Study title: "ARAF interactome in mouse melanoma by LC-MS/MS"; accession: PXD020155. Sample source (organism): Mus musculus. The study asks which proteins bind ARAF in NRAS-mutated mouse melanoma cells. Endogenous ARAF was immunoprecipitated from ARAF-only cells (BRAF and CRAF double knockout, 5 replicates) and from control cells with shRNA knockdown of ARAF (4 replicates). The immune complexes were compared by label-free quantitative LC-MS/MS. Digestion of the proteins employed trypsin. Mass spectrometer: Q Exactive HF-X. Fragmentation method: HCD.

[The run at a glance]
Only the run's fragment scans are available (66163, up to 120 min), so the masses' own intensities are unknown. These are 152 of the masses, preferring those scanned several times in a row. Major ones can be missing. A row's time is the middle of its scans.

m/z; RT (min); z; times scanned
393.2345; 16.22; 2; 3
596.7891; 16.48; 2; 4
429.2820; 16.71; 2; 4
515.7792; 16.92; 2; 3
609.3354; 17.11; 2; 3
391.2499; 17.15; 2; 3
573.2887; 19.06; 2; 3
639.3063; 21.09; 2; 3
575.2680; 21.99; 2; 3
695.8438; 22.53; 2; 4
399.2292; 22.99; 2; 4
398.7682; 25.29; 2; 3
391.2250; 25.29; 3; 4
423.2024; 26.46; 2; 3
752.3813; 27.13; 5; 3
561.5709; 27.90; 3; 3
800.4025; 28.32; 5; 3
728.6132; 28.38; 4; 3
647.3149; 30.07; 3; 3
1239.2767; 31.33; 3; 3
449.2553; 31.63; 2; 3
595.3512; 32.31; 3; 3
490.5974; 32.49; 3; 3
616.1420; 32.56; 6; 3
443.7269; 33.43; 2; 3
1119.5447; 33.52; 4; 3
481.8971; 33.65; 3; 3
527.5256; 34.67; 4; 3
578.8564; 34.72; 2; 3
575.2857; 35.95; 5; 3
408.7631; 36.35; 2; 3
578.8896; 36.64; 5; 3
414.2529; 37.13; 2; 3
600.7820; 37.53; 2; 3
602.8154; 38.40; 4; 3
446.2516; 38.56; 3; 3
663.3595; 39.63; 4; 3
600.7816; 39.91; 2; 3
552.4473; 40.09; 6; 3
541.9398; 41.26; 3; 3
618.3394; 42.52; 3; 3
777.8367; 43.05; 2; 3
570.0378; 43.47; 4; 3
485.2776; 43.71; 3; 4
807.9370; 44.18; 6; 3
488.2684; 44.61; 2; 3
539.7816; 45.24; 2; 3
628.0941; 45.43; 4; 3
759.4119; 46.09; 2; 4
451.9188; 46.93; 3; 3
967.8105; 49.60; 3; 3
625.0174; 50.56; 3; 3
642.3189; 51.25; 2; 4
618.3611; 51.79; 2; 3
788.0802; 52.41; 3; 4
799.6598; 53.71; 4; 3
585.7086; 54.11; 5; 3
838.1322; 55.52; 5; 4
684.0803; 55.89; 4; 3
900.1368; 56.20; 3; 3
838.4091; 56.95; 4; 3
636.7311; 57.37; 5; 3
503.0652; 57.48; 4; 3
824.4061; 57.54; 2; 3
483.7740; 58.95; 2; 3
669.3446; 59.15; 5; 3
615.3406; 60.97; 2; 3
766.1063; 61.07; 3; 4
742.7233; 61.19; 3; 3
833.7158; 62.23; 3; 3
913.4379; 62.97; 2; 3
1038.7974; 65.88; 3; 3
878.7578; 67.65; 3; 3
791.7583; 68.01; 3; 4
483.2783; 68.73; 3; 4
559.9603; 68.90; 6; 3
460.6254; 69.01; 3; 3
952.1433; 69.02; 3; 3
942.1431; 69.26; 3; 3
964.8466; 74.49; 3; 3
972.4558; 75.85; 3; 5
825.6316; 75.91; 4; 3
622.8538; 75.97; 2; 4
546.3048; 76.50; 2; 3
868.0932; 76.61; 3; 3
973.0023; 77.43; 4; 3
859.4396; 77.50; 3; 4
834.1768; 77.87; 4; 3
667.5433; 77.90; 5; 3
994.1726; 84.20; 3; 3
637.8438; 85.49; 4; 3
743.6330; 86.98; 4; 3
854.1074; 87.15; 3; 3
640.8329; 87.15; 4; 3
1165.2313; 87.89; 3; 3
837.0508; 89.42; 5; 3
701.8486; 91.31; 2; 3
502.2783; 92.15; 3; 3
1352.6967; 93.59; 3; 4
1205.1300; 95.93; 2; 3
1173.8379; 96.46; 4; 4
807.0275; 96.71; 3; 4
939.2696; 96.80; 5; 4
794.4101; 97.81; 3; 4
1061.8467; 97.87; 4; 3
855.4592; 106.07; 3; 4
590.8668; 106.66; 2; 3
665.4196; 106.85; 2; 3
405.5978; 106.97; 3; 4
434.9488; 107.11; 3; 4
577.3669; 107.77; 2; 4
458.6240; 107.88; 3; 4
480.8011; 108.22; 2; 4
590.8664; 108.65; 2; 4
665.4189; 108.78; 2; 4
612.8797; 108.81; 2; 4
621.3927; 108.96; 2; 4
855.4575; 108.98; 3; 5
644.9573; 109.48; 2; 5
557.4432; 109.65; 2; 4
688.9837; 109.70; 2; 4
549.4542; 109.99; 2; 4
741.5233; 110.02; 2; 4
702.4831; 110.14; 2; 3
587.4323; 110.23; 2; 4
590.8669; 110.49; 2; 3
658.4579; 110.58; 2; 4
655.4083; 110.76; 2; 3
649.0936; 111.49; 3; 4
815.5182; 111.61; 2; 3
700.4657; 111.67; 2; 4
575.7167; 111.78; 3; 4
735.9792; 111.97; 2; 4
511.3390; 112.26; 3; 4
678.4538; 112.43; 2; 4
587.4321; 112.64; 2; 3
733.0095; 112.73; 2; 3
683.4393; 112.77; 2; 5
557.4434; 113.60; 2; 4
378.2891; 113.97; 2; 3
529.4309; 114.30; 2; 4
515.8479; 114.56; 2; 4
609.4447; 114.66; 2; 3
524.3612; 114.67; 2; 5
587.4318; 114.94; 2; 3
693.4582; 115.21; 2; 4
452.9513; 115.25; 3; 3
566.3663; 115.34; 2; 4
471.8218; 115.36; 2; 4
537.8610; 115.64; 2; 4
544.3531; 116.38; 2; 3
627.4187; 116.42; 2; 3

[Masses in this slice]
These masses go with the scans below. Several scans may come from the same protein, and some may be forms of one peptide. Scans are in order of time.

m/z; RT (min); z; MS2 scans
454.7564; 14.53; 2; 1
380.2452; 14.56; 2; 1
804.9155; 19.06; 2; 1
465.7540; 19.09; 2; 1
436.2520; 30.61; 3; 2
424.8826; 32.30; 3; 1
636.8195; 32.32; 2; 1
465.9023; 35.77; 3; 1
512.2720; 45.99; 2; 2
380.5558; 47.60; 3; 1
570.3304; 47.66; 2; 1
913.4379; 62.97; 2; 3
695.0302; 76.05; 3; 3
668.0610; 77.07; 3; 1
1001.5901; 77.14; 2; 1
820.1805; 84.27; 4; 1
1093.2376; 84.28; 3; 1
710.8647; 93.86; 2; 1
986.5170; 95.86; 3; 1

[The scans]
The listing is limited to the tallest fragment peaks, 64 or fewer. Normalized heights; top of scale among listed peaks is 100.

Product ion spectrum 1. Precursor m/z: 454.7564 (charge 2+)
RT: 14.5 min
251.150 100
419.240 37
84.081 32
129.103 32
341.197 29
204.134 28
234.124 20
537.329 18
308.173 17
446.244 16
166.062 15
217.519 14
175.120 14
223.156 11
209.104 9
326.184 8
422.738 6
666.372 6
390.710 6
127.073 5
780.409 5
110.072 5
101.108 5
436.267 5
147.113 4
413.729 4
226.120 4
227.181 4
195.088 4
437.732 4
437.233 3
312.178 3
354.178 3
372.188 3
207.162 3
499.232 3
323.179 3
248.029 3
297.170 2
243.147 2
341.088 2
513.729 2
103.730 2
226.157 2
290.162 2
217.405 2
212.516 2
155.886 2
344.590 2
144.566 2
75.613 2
Top candidate: KNEPKHR (confidence 98%)
From: Small ribosomal subunit protein eS24 (Rps24, P62849)
What each peak is:
K-NH3 immonium 84.081
y(4) 537.329
precursor-NH3++ 446.244
y(1) 175.120
y(5) 666.372
y(6)++ 390.710
y(6) 780.409
H immonium 110.072
a(1) 101.108
b(2)-NH3 226.120
y(2) 312.178
b(3)-H2O 354.178
b(3) 372.188
b(2) 243.147
b(5)-H2O++ 290.162

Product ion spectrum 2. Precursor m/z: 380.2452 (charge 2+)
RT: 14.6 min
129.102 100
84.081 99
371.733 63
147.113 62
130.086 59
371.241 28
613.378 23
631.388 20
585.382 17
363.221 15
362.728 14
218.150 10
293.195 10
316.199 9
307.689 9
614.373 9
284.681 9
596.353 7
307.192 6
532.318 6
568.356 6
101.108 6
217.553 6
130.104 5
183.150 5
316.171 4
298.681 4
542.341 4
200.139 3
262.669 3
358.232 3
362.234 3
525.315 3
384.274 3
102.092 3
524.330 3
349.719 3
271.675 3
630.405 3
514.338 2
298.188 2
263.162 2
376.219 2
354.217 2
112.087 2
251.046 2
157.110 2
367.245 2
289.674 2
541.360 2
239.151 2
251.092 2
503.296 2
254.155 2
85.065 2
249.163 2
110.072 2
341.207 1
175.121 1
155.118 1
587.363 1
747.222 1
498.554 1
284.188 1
Top candidate: KVRGTAK (confidence 98%)
From: Small ribosomal subunit protein eS24 (Rps24, P62849)
What each peak is:
y(1)-H2O 129.102
K-NH3 immonium 84.081
precursor-NH3++ 371.733
y(1) 147.113
y(1)-NH3 130.086
precursor-H2O++ 371.241
b(6) 613.378
y(6) 631.388
a(6) 585.382
y(2) 218.150
y(6)++ 316.199
y(6)-NH3++ 307.689
b(6)-NH3 596.353
b(6)++ 307.192
y(5) 532.318
a(1) 101.108
y(1)-H2O 13C 130.104
b(6)-NH3++ 298.681
b(5) 542.341
y(2)-H2O 200.139
b(5)-H2O++ 262.669
b(5)-NH3 525.315
b(3) 384.274
b(5)-H2O 524.330
b(5)++ 271.675
b(6)-H2O++ 298.188
b(5)-NH3++ 263.162
y(4) 376.219
R-NH3 immonium 112.087
b(3)-NH3 367.245

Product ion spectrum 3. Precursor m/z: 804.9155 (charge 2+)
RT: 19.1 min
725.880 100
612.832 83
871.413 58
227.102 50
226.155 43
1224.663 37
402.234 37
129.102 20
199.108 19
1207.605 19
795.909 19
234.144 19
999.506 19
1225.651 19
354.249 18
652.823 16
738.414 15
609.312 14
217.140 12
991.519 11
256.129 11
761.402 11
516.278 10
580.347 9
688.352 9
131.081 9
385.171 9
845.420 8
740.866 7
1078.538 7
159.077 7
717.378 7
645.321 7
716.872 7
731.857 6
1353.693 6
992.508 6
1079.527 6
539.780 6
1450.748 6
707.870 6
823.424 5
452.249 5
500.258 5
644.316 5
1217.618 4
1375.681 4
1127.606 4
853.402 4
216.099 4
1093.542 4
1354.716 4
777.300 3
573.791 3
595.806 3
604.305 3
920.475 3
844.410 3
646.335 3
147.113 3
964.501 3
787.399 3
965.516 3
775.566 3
Top candidate: SAPEPKKPEENPASK (confidence 99%)
From: Eukaryotic translation initiation factor 4B (Eif4b, Q8BGD9)
What each peak is:
y(13)++ 725.880
y(11)++ 612.832
y(8) 871.413
internal PE 227.102
internal PK 226.155
y(11) 1224.663
y(4) 402.234
y(1)-H2O 129.102
internal PE-CO 199.108
b(11) 1207.605
precursor-H2O++ 795.909
y(2) 234.144
y(9) 999.506
internal PKK 354.249
b(12)++ 652.823
b(7) 738.414
b(3) 256.129
y(14)++ 761.402
y(5) 516.278
internal PEPKK 580.347
b(13)++ 688.352
a(2) 131.081
b(4) 385.171
b(2) 159.077
y(13)-H2O++ 13C 717.378
y(6) 645.321
y(13)-H2O++ 716.872
b(14)++ 731.857
y(12) 1353.693
y(13) 1450.748
internal PEPK 452.249
y(9)++ 500.258
b(12)-NH3++ 644.316
b(13) 1375.681
y(10) 1127.606
y(8)-H2O 853.402
b(10) 1093.542
b(11)++ 604.305
y(1) 147.113
b(9) 964.501

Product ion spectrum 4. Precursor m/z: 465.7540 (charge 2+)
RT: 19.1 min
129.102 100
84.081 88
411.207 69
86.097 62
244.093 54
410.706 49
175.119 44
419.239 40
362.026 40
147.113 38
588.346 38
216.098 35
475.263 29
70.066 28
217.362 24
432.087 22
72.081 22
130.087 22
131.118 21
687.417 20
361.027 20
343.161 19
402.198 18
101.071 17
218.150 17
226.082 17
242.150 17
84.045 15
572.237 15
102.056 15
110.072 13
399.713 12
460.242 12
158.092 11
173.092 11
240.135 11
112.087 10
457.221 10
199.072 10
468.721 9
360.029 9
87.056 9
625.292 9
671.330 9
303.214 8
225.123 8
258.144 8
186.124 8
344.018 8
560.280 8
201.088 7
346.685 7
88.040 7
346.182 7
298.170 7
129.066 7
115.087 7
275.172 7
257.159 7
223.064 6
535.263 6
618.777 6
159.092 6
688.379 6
Top candidate: NEVLGDRK (confidence 99%)
From: Phostensin (Ppp1r18, Q8BQ30)
What each peak is:
y(1)-H2O 129.102
K-NH3 immonium 84.081
L/I immonium 86.097
b(2) 244.093
y(1) 147.113
y(5) 588.346
a(2) 216.098
y(4) 475.263
V immonium 72.081
y(1)-NH3 130.087
y(6) 687.417
b(3) 343.161
b(2)-H2O 226.082
E-H2O immonium 84.045
E immonium 102.056
R-NH3 immonium 112.087
a(1) 87.056
y(2) 303.214
D immonium 88.040

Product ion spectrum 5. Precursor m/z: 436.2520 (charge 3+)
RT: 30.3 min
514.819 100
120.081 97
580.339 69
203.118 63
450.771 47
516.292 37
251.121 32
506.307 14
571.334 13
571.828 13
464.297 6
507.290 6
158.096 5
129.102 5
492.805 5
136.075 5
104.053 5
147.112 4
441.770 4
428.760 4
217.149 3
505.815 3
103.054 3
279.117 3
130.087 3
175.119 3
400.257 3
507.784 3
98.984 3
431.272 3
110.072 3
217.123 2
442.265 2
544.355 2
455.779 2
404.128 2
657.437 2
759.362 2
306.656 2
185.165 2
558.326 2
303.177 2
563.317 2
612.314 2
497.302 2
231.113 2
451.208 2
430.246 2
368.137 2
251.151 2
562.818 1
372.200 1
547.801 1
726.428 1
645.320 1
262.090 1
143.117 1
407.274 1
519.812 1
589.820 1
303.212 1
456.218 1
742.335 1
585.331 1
Top candidate: FMTNRLLQRK (confidence 99%)
From: Small ribosomal subunit protein eS24 (Rps24, P62849)
What each peak is:
y(8)++ 514.819
F immonium 120.081
y(9)++ 580.339
a(2) 251.121
y(8)-NH3++ 506.307
y(9)-H2O++ 571.334
y(9)-NH3++ 571.828
y(7)++ 464.297
y(1)-H2O 129.102
M immonium 104.053
y(1) 147.112
y(8)-H2O++ 505.815
b(2) 279.117
y(1)-NH3 130.087
y(3) 431.272
y(4) 544.355
y(7)-NH3++ 455.779
y(5) 657.437
precursor-H2O+++ 430.246
internal TNR 372.200
y(6)++ 407.274
y(2) 303.212

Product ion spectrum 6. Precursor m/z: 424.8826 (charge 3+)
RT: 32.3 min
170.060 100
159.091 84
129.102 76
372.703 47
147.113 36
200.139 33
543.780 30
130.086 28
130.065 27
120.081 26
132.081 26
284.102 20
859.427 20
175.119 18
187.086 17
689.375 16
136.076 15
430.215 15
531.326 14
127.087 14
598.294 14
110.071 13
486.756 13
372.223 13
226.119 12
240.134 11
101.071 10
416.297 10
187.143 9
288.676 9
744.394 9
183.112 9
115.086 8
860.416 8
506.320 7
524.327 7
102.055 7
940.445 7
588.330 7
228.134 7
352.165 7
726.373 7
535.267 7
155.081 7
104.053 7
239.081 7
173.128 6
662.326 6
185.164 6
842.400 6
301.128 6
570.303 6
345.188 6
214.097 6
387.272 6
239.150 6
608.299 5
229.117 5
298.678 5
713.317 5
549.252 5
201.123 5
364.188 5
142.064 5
Top candidate: WNLDSREPQK (confidence 99%)
From: Phostensin (Ppp1r18, Q8BQ30)
What each peak is:
W immonium 159.091
y(1)-H2O 129.102
y(6)++ 372.703
y(1) 147.113
y(9)++ 543.780
y(1)-NH3 130.086
b(2)-NH3 284.102
y(7) 859.427
y(7)++ 430.215
y(8)++ 486.756
y(3) 372.223
Q immonium 101.071
y(6) 744.394
E immonium 102.055
y(9)-NH3++ 535.267
y(7)-NH3 842.400
b(2) 301.128
y(6)-NH3++ 364.188

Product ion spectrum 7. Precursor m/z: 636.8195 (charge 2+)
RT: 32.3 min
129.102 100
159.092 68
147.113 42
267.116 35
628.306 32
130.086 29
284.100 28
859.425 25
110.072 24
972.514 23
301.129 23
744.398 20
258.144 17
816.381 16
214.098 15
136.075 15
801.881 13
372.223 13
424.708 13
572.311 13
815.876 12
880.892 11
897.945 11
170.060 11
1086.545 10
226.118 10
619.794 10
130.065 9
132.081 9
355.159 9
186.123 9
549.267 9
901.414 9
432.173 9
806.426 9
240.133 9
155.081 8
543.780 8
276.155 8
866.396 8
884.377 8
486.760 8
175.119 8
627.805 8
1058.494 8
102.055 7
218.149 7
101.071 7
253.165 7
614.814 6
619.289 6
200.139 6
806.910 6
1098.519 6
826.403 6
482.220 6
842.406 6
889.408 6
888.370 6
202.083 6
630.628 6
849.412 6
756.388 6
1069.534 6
The same neutral mass as scan 6, at another charge and at about the same time. Shared peaks include that scan's b(2), y(1), y(3), y(6), y(7), y(8)++ and y(9)++.
Top candidate: WNLDSREPQK (confidence 99%)
From: Phostensin (Ppp1r18, Q8BQ30)
What each peak is:
y(1)-H2O 129.102
W immonium 159.092
y(1) 147.113
precursor-NH3++ 628.306
y(1)-NH3 130.086
b(2)-NH3 284.100
y(7) 859.425
y(8) 972.514
b(2) 301.129
y(6) 744.398
y(2)-NH3 258.144
y(3) 372.223
y(9) 1086.545
internal PQ 226.118
internal EPQ 355.159
b(7) 901.414
y(9)++ 543.780
y(8)++ 486.760
E immonium 102.055
Q immonium 101.071
y(7)-NH3 842.406
y(9)-NH3 1069.534

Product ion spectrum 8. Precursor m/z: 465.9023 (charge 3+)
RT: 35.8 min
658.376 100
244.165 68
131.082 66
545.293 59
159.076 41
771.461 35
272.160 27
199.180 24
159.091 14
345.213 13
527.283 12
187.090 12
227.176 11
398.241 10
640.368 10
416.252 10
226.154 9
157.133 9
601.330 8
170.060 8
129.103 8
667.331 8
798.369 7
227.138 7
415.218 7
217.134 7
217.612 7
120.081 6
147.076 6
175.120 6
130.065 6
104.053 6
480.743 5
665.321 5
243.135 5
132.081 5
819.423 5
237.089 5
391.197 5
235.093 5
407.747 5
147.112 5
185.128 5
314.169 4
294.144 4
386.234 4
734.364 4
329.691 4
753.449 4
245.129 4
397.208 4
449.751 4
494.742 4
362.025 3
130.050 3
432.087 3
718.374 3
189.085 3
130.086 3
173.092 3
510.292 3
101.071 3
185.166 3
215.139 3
Top candidate: no reliable match
Part of the spectrum fits: SAILEATPK (2+), giving y(1) 147.112, b(2) 159.076, y(2) 244.165, b(3) 272.160, y(3) 345.213, y(4) 416.252, y(5) 545.293, y(6) 658.376, y(7) 771.461

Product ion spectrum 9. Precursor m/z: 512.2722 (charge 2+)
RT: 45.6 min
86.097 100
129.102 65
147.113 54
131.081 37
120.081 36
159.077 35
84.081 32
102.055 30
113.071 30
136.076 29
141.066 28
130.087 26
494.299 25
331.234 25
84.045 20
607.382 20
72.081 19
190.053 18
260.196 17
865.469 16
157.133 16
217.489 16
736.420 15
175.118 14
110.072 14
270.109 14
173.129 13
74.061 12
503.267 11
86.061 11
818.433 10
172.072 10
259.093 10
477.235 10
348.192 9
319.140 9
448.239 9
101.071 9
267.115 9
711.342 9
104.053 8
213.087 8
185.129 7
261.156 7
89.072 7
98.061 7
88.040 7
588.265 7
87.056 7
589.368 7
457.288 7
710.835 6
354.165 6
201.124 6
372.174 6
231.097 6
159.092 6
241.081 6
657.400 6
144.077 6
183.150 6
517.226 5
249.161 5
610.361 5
Top candidate: GTEELYAIK (confidence 99%)
From: Protein kinase C alpha type (Prkca, P20444)
What each peak is:
L/I immonium 86.097
y(1)-H2O 129.102
y(1) 147.113
a(2) 131.081
b(2) 159.077
K-NH3 immonium 84.081
E immonium 102.055
Y immonium 136.076
b(2)-H2O 141.066
y(1)-NH3 130.087
y(4) 494.299
y(3) 331.234
E-H2O immonium 84.045
y(5) 607.382
y(2) 260.196
y(7) 865.469
internal AI-CO 157.133
y(6) 736.420
b(3)-H2O 270.109
T immonium 74.061
precursor-H2O++ 503.267
internal EE 259.093
internal ELYA 477.235
internal LYA 348.192
internal TE-H2O 213.087
internal AI 185.129
internal EEL-H2O 354.165
internal EEL 372.174
internal TE 231.097
internal EE-H2O 241.081

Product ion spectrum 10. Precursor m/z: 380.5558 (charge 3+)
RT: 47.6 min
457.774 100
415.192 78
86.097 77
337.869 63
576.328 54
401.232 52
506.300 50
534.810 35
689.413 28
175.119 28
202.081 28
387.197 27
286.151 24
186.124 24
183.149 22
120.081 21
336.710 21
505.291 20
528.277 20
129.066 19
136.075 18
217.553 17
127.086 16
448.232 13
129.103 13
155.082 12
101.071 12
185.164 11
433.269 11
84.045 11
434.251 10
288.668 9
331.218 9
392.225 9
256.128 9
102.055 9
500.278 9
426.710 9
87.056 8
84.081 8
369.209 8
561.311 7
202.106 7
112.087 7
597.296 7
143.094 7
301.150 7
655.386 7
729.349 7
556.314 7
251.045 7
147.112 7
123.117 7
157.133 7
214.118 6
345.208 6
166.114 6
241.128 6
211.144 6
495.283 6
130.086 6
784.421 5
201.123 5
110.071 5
Top candidate: AGPLEVLERR (confidence 99%)
From: Phostensin (Ppp1r18, Q8BQ30)
What each peak is:
y(7)++ 457.774
L/I immonium 86.097
y(8)+++ 337.869
y(6)++ 401.232
y(8)++ 506.300
y(9)++ 534.810
y(1) 175.119
y(5)++ 336.710
b(2) 129.066
a(2) 101.071
E-H2O immonium 84.045
y(2) 331.218
y(6)-H2O++ 392.225
E immonium 102.055
R-NH3 immonium 112.087
y(5)-NH3 655.386
y(4)-NH3 556.314
y(2)++ 166.114
Further peaks fit a co-eluting peptide: REELSNVLAAMRK (4+), giving y(1) 147.112, b(2) 286.151, b(3) 415.192, y(3) 434.251, y(4) 505.291, b(4) 528.277, y(5) 576.328, y(6) 689.413, b(6) 729.349

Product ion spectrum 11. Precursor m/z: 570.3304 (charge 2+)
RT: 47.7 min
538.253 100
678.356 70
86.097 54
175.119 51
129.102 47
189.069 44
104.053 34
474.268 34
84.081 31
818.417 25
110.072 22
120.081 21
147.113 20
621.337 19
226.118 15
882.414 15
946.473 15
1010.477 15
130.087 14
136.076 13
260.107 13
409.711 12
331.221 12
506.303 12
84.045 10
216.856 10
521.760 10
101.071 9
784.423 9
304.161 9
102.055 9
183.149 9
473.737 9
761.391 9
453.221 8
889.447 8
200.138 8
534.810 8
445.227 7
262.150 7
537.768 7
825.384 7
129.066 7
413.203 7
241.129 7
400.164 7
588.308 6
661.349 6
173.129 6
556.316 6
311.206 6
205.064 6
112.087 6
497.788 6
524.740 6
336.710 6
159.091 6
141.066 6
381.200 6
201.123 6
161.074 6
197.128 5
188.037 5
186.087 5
Same neutral mass as scan 10, at another charge and at about the same time. Recurring here: scan 10's b(2), y(1), y(2), y(5)++, y(8)++ and y(9)++.
Top candidate: AGPLEVLERR (confidence 99%)
From: Phostensin (Ppp1r18, Q8BQ30)
What each peak is:
L/I immonium 86.097
y(1) 175.119
b(9)-H2O++ 474.268
b(3) 226.118
y(2) 331.221
y(8)++ 506.303
E-H2O immonium 84.045
a(2) 101.071
y(6)-NH3 784.423
E immonium 102.055
y(9)++ 534.810
b(2) 129.066
y(4)-NH3 556.316
R-NH3 immonium 112.087
y(8)-NH3++ 497.788
y(5)++ 336.710
Further peaks fit a co-eluting peptide: MGAGM(+15.99)GFGLER (2+), giving b(2) 189.069, b(3) 260.107, y(2) 304.161, y(5) 621.337, y(6) 678.356, y(8) 882.414, y(10) 1010.477

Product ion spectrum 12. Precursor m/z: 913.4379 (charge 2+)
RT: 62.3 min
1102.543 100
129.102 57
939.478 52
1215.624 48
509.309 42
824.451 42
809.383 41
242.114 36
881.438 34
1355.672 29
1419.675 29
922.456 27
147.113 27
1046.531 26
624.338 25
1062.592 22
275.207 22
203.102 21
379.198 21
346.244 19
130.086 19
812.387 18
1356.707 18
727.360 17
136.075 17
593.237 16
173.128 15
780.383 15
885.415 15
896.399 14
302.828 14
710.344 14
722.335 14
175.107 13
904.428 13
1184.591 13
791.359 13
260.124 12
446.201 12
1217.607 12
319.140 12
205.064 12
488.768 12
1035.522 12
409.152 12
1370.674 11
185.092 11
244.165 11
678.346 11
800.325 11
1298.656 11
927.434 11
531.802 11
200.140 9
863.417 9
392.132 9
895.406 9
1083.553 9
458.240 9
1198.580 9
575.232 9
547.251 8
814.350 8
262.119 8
Top candidate: TTGFGM(+15.99)IYDSLDYAKK (confidence 99%)
From: Small ribosomal subunit protein eS24 (Rps24, P62849)
What each peak is:
y(9) 1102.543
y(1)-H2O 129.102
y(8) 939.478
y(10) 1215.624
y(4) 509.309
y(7) 824.451
b(3)-H2O 242.114
precursor-CH4SO++ 881.438
y(12) 1419.675
y(8)-NH3 922.456
y(1) 147.113
y(5) 624.338
y(2) 275.207
b(2) 203.102
y(3) 346.244
y(1)-NH3 130.086
y(14)++ 812.387
Y immonium 136.075
b(6)-H2O 593.237
y(12)++ 710.344
a(2) 175.107
precursor-H2O++ 904.428
b(3) 260.124
b(5)-H2O 446.201
internal GM(+15.99) 205.064
internal GFGM(+15.99) 409.152
b(2)-H2O 185.092
y(12)-CH4SO++ 678.346
y(11)-CH4SO 1298.656
internal AK 200.140
b(6)-CH4SO 547.251
internal GFG 262.119

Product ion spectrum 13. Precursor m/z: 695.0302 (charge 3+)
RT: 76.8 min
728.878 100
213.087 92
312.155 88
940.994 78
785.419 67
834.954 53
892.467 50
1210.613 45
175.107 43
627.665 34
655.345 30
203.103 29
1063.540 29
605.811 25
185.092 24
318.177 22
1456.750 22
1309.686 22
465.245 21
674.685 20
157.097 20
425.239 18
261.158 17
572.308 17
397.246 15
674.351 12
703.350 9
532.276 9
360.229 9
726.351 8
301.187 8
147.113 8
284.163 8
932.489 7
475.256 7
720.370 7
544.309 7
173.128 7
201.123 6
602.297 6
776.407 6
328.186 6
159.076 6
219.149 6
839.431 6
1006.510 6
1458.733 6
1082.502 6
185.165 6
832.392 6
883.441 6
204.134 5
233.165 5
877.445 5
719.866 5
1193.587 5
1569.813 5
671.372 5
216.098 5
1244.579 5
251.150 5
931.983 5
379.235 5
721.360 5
Top candidate: TTPDVIFVFGFRTHFGGGK (confidence 99%)
From: Small ribosomal subunit protein eS24 (Rps24, P62849)
What each peak is:
y(13)++ 728.878
internal PD 213.087
internal PDV 312.155
y(17)++ 940.994
y(14)++ 785.419
y(15)++ 834.954
y(16)++ 892.467
y(11) 1210.613
a(2) 175.107
y(17)+++ 627.665
y(12)++ 655.345
b(2) 203.103
y(10) 1063.540
y(11)++ 605.811
b(2)-H2O 185.092
y(4) 318.177
y(13) 1456.750
y(12) 1309.686
y(5) 465.245
internal PDVI 425.239
y(3) 261.158
internal PDVIF 572.308
y(7) 703.350
y(10)++ 532.276
internal VIF 360.229
y(1) 147.113
y(17)-NH3++ 932.489
internal DVIF 475.256
y(13)-NH3++ 720.370
y(14)-H2O++ 776.407
internal DVI 328.186
y(2) 204.134
y(13)-H2O++ 719.866
y(11)-NH3 1193.587
internal PDVIFV 671.372

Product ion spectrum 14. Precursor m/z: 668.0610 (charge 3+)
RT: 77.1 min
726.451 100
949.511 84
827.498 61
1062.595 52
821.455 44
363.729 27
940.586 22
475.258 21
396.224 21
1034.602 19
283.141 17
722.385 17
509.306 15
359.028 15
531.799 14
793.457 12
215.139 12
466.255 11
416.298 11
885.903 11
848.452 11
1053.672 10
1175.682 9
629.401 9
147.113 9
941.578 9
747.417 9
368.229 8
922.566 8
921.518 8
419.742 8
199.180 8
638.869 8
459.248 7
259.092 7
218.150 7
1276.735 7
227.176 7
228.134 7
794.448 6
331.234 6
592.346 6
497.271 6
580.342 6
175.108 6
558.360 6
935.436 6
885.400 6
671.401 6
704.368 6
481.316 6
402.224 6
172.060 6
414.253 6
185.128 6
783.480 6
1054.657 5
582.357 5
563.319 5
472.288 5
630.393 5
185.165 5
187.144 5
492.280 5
Top candidate: TTLRYSVQLLTPANLLAK (confidence 99%)
From: RuvB-like 1 (Ruvbl1, P60122)
What each peak is:
y(7) 726.451
b(8) 949.511
y(8) 827.498
b(9) 1062.595
b(7) 821.455
y(7)++ 363.729
y(9) 940.586
b(8)++ 475.258
internal PANL 396.224
a(9) 1034.602
internal PAN 283.141
b(6) 722.385
internal PANLL 509.306
b(9)++ 531.799
a(7) 793.457
internal TL 215.139
b(8)-H2O++ 466.255
y(10) 1053.672
b(10) 1175.682
y(6) 629.401
y(1) 147.113
y(9)-H2O 922.566
a(8) 921.518
internal LL-CO 199.180
b(11)++ 638.869
y(2) 218.150
b(11) 1276.735
internal LL 227.176
b(4)-NH3++ 228.134
y(3) 331.234
internal PANLLA 580.342
a(2) 175.108
y(5) 558.360
b(6)-H2O 704.368
b(7)-H2O++ 402.224
y(8)++ 414.253
internal LA 185.128
y(11)-H2O++ 582.357
b(4) 472.288
internal TL-CO 187.144

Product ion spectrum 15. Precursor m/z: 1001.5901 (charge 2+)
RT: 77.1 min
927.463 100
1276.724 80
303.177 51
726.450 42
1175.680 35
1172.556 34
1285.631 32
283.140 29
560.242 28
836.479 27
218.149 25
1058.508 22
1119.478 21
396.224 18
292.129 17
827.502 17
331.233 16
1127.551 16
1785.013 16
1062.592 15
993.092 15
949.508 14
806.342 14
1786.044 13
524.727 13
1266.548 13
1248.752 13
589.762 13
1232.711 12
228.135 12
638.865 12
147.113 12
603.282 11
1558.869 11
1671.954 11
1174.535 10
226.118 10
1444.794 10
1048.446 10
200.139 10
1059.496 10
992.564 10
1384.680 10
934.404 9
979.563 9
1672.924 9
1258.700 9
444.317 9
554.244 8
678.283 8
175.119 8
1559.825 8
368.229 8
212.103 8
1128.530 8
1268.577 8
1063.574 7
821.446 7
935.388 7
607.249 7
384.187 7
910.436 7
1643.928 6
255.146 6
The same neutral mass as scan 14, in a different charge state and at about the same time. The peaks in common include that scan's b(10), b(11), b(11)++, y(1), y(2), y(3), y(7) and y(8).
Top candidate: TTLRYSVQLLTPANLLAK (confidence 99%)
From: RuvB-like 1 (Ruvbl1, P60122)
What each peak is:
b(11) 1276.724
y(7) 726.450
b(10) 1175.680
internal PAN 283.140
b(15)++ 836.479
y(2) 218.149
internal PANL 396.224
y(8) 827.502
y(3) 331.233
b(16) 1785.013
b(9) 1062.592
b(8) 949.508
b(11)++ 638.865
y(1) 147.113
b(14) 1558.869
b(15) 1671.954
y(2)-H2O 200.139
b(11)-H2O 1258.700
y(4) 444.317
b(7) 821.446
internal TPAN 384.187

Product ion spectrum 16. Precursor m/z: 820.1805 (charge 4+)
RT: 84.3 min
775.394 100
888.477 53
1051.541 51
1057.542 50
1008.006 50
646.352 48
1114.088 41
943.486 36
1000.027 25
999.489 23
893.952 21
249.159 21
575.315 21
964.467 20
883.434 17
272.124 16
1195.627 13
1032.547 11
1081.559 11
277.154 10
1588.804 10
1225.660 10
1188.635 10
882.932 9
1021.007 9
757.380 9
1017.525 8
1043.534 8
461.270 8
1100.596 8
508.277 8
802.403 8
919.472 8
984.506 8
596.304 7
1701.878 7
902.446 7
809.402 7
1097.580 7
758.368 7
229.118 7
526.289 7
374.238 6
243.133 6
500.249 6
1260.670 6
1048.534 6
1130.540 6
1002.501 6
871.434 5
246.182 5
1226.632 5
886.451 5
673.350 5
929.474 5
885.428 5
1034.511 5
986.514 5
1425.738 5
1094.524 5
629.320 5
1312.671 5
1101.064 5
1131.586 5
Top candidate: LDPSIFESLQKERVEAGDVIYIEANSGAVK (confidence 99%)
From: RuvB-like 1 (Ruvbl1, P60122)
What each peak is:
y(8) 775.394
y(9) 888.477
y(10) 1051.541
b(19)++ 1057.542
b(18)++ 1008.006
y(7) 646.352
b(20)++ 1114.088
b(18)-NH3++ 999.489
internal IY-CO 249.159
y(6) 575.315
b(21)++ 1195.627
internal IY 277.154
y(8)-H2O 757.380
y(5) 461.270
b(5)-H2O 508.277
b(7) 802.403
b(9)-H2O 984.506
y(16)-H2O++ 809.402
y(8)-NH3 758.368
b(2) 229.118
b(5) 526.289
y(4) 374.238
internal IE 243.133
b(19)-H2O++ 1048.534
b(9) 1002.501
b(8)-H2O 871.434
y(2) 246.182
b(15)++ 886.451
b(6) 673.350
y(10)-NH3 1034.511
y(7)-NH3 629.320
Further peaks fit a co-eluting peptide: DGVFLYFEDNAGVIVNNKGEMK (3+), giving b(3) 272.124, y(8) 919.472, y(9) 1032.547, y(11) 1188.635

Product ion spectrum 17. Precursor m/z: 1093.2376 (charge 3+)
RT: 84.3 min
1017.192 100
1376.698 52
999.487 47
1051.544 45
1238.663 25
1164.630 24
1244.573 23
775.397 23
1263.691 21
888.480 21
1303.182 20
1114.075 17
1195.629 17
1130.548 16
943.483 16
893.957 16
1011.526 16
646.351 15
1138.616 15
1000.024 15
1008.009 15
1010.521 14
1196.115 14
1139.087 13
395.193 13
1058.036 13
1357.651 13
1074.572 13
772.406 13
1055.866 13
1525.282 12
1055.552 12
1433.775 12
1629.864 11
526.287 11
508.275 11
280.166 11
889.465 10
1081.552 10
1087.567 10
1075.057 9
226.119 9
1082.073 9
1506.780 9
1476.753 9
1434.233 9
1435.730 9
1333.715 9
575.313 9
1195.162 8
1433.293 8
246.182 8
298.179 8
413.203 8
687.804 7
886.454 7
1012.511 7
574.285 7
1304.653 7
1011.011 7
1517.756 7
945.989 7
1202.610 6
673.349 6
Same neutral mass as scan 16, in a different charge state and at about the same time. The peaks in common include scan 16's b(20)++, b(21)++, y(2), y(6), y(7), y(8), y(9) and y(10).
Top candidate: LDPSIFESLQKERVEAGDVIYIEANSGAVK (confidence 99%)
From: RuvB-like 1 (Ruvbl1, P60122)
What each peak is:
y(25)++ 1376.698
b(18)-NH3++ 999.487
y(10) 1051.544
y(23)++ 1238.663
y(11) 1164.630
y(8) 775.397
y(12) 1263.691
y(9) 888.480
y(24)++ 1303.182
b(20)++ 1114.075
b(21)++ 1195.629
y(7) 646.351
y(21)++ 1138.616
b(18)++ 1008.009
y(19)++ 1010.521
b(4)-H2O 395.193
y(20)++ 1074.572
b(13)++ 772.406
y(28)++ 1525.282
b(5) 526.287
b(5)-H2O 508.275
precursor-NH3+++ 1087.567
y(15) 1506.780
y(27)++ 1476.753
y(14) 1435.730
y(6) 575.313
y(22)++ 1195.162
y(2) 246.182
a(3) 298.179
b(4) 413.203
b(15)++ 886.454
internal PSIFE 574.285
y(18)++ 945.989
b(6) 673.349

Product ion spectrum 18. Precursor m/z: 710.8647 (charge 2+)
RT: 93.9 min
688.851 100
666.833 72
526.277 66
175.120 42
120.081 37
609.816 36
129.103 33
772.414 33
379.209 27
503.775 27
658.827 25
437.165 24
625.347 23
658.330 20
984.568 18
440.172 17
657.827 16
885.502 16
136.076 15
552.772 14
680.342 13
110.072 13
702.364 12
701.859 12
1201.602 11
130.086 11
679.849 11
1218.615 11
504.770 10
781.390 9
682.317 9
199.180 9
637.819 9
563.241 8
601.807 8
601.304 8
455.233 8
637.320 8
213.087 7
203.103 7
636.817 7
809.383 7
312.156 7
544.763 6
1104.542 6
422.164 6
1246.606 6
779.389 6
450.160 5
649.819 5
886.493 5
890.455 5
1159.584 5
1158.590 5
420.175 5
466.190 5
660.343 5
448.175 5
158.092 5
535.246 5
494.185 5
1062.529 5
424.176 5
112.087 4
Top candidate: TTPDVIFVFGFR and a sodium ion in place of a proton (+21.982 Da), position not fixed by the fragments (confidence 90%)
From: Small ribosomal subunit protein eS24 (Rps24, P62849)
What each peak is:
y(4) 526.277
y(1) 175.120
F immonium 120.081
y(10)++ 609.816
y(6) 772.414
y(3) 379.209
b(4) 437.165
y(5) 625.347
y(8) 984.568
y(7) 885.502
y(9)-NH3++ 552.772
precursor-H2O++ 13C 702.364
precursor-H2O++ 701.859
y(10)-NH3 1201.602
y(10) 1218.615
y(10)-NH3++ 13C 601.807
y(10)-NH3++ 601.304
b(2) 203.103
y(9)-NH3 1104.542
b(11) 1246.606
y(11)++ 660.343
y(1)-NH3 158.092
R-NH3 immonium 112.087

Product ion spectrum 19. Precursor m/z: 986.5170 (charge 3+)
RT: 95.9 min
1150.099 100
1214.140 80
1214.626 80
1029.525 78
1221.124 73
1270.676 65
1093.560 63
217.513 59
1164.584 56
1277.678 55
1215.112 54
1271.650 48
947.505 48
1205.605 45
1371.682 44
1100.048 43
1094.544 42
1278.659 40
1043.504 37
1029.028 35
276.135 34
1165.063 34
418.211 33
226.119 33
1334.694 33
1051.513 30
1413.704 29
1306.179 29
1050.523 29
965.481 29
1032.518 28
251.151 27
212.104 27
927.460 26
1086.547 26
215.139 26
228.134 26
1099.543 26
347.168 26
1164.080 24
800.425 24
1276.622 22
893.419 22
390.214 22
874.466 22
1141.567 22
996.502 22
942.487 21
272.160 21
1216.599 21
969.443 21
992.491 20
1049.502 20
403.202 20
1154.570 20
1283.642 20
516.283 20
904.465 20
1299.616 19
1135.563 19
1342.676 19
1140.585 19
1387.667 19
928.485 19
Top candidate: AGFAALQLEYFFTAGPDEVRAWTIRK (confidence 90%)
From: Obg-like ATPase 1 (Ola1, Q9CZ30)
What each peak is:
y(19)++ 1150.099
y(20)++ 1214.140
y(17)++ 13C 1029.525
b(22)++ 1221.124
y(21)++ 1270.676
y(18)++ 1093.560
y(16)++ 947.505
y(20)-NH3++ 1205.605
y(17)++ 1029.028
b(3) 276.135
b(5) 418.211
internal AGP 226.119
y(22)++ 1306.179
b(4) 347.168
y(14)++ 800.425
a(5) 390.214
y(19)-NH3++ 1141.567

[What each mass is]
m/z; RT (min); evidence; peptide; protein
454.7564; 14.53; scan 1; KNEPKHR; Rps24
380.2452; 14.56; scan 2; KVRGTAK; Rps24
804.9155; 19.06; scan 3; SAPEPKKPEENPASK; Eif4b
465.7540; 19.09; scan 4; NEVLGDRK; Ppp1r18
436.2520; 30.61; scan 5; FMTNRLLQRK; Rps24
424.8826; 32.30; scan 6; WNLDSREPQK; Ppp1r18
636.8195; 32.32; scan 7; WNLDSREPQK; Ppp1r18
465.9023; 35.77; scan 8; unknown; -
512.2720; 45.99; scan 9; GTEELYAIK; Prkca
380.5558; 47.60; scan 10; AGPLEVLERR; Ppp1r18
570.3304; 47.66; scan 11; AGPLEVLERR; Ppp1r18
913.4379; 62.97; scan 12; TTGFGM(+15.99)IYDSLDYAKK; Rps24
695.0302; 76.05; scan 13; TTPDVIFVFGFRTHFGGGK; Rps24
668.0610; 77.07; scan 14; TTLRYSVQLLTPANLLAK; Ruvbl1
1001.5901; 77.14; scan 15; TTLRYSVQLLTPANLLAK; Ruvbl1
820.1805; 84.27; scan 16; LDPSIFESLQKERVEAGDVIYIEANSGAVK; Ruvbl1
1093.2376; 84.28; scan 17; LDPSIFESLQKERVEAGDVIYIEANSGAVK; Ruvbl1
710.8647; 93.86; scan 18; TTPDVIFVFGFR + a sodium ion in place of a proton (+21.982 Da) (site open); Rps24
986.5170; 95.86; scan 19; AGFAALQLEYFFTAGPDEVRAWTIRK; Ola1

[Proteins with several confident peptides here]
- Scans 1, 2, 5, 12, 13 and 18: 6 peptides of Small ribosomal subunit protein eS24 (Rps24, P62849). These scans cover residues 12-21, 50-90 and 116-122 of its 133 residues.
- Scans 4, 6, 7, 10 and 11: 3 peptides of Phostensin (Ppp1r18, Q8BQ30). These scans cover residues 107-124 and 241-250 of its 594 residues.
- Scans 14, 15, 16 and 17: 2 peptides of RuvB-like 1 (Ruvbl1, P60122). These scans cover residues 172-201 and 401-418 of its 456 residues.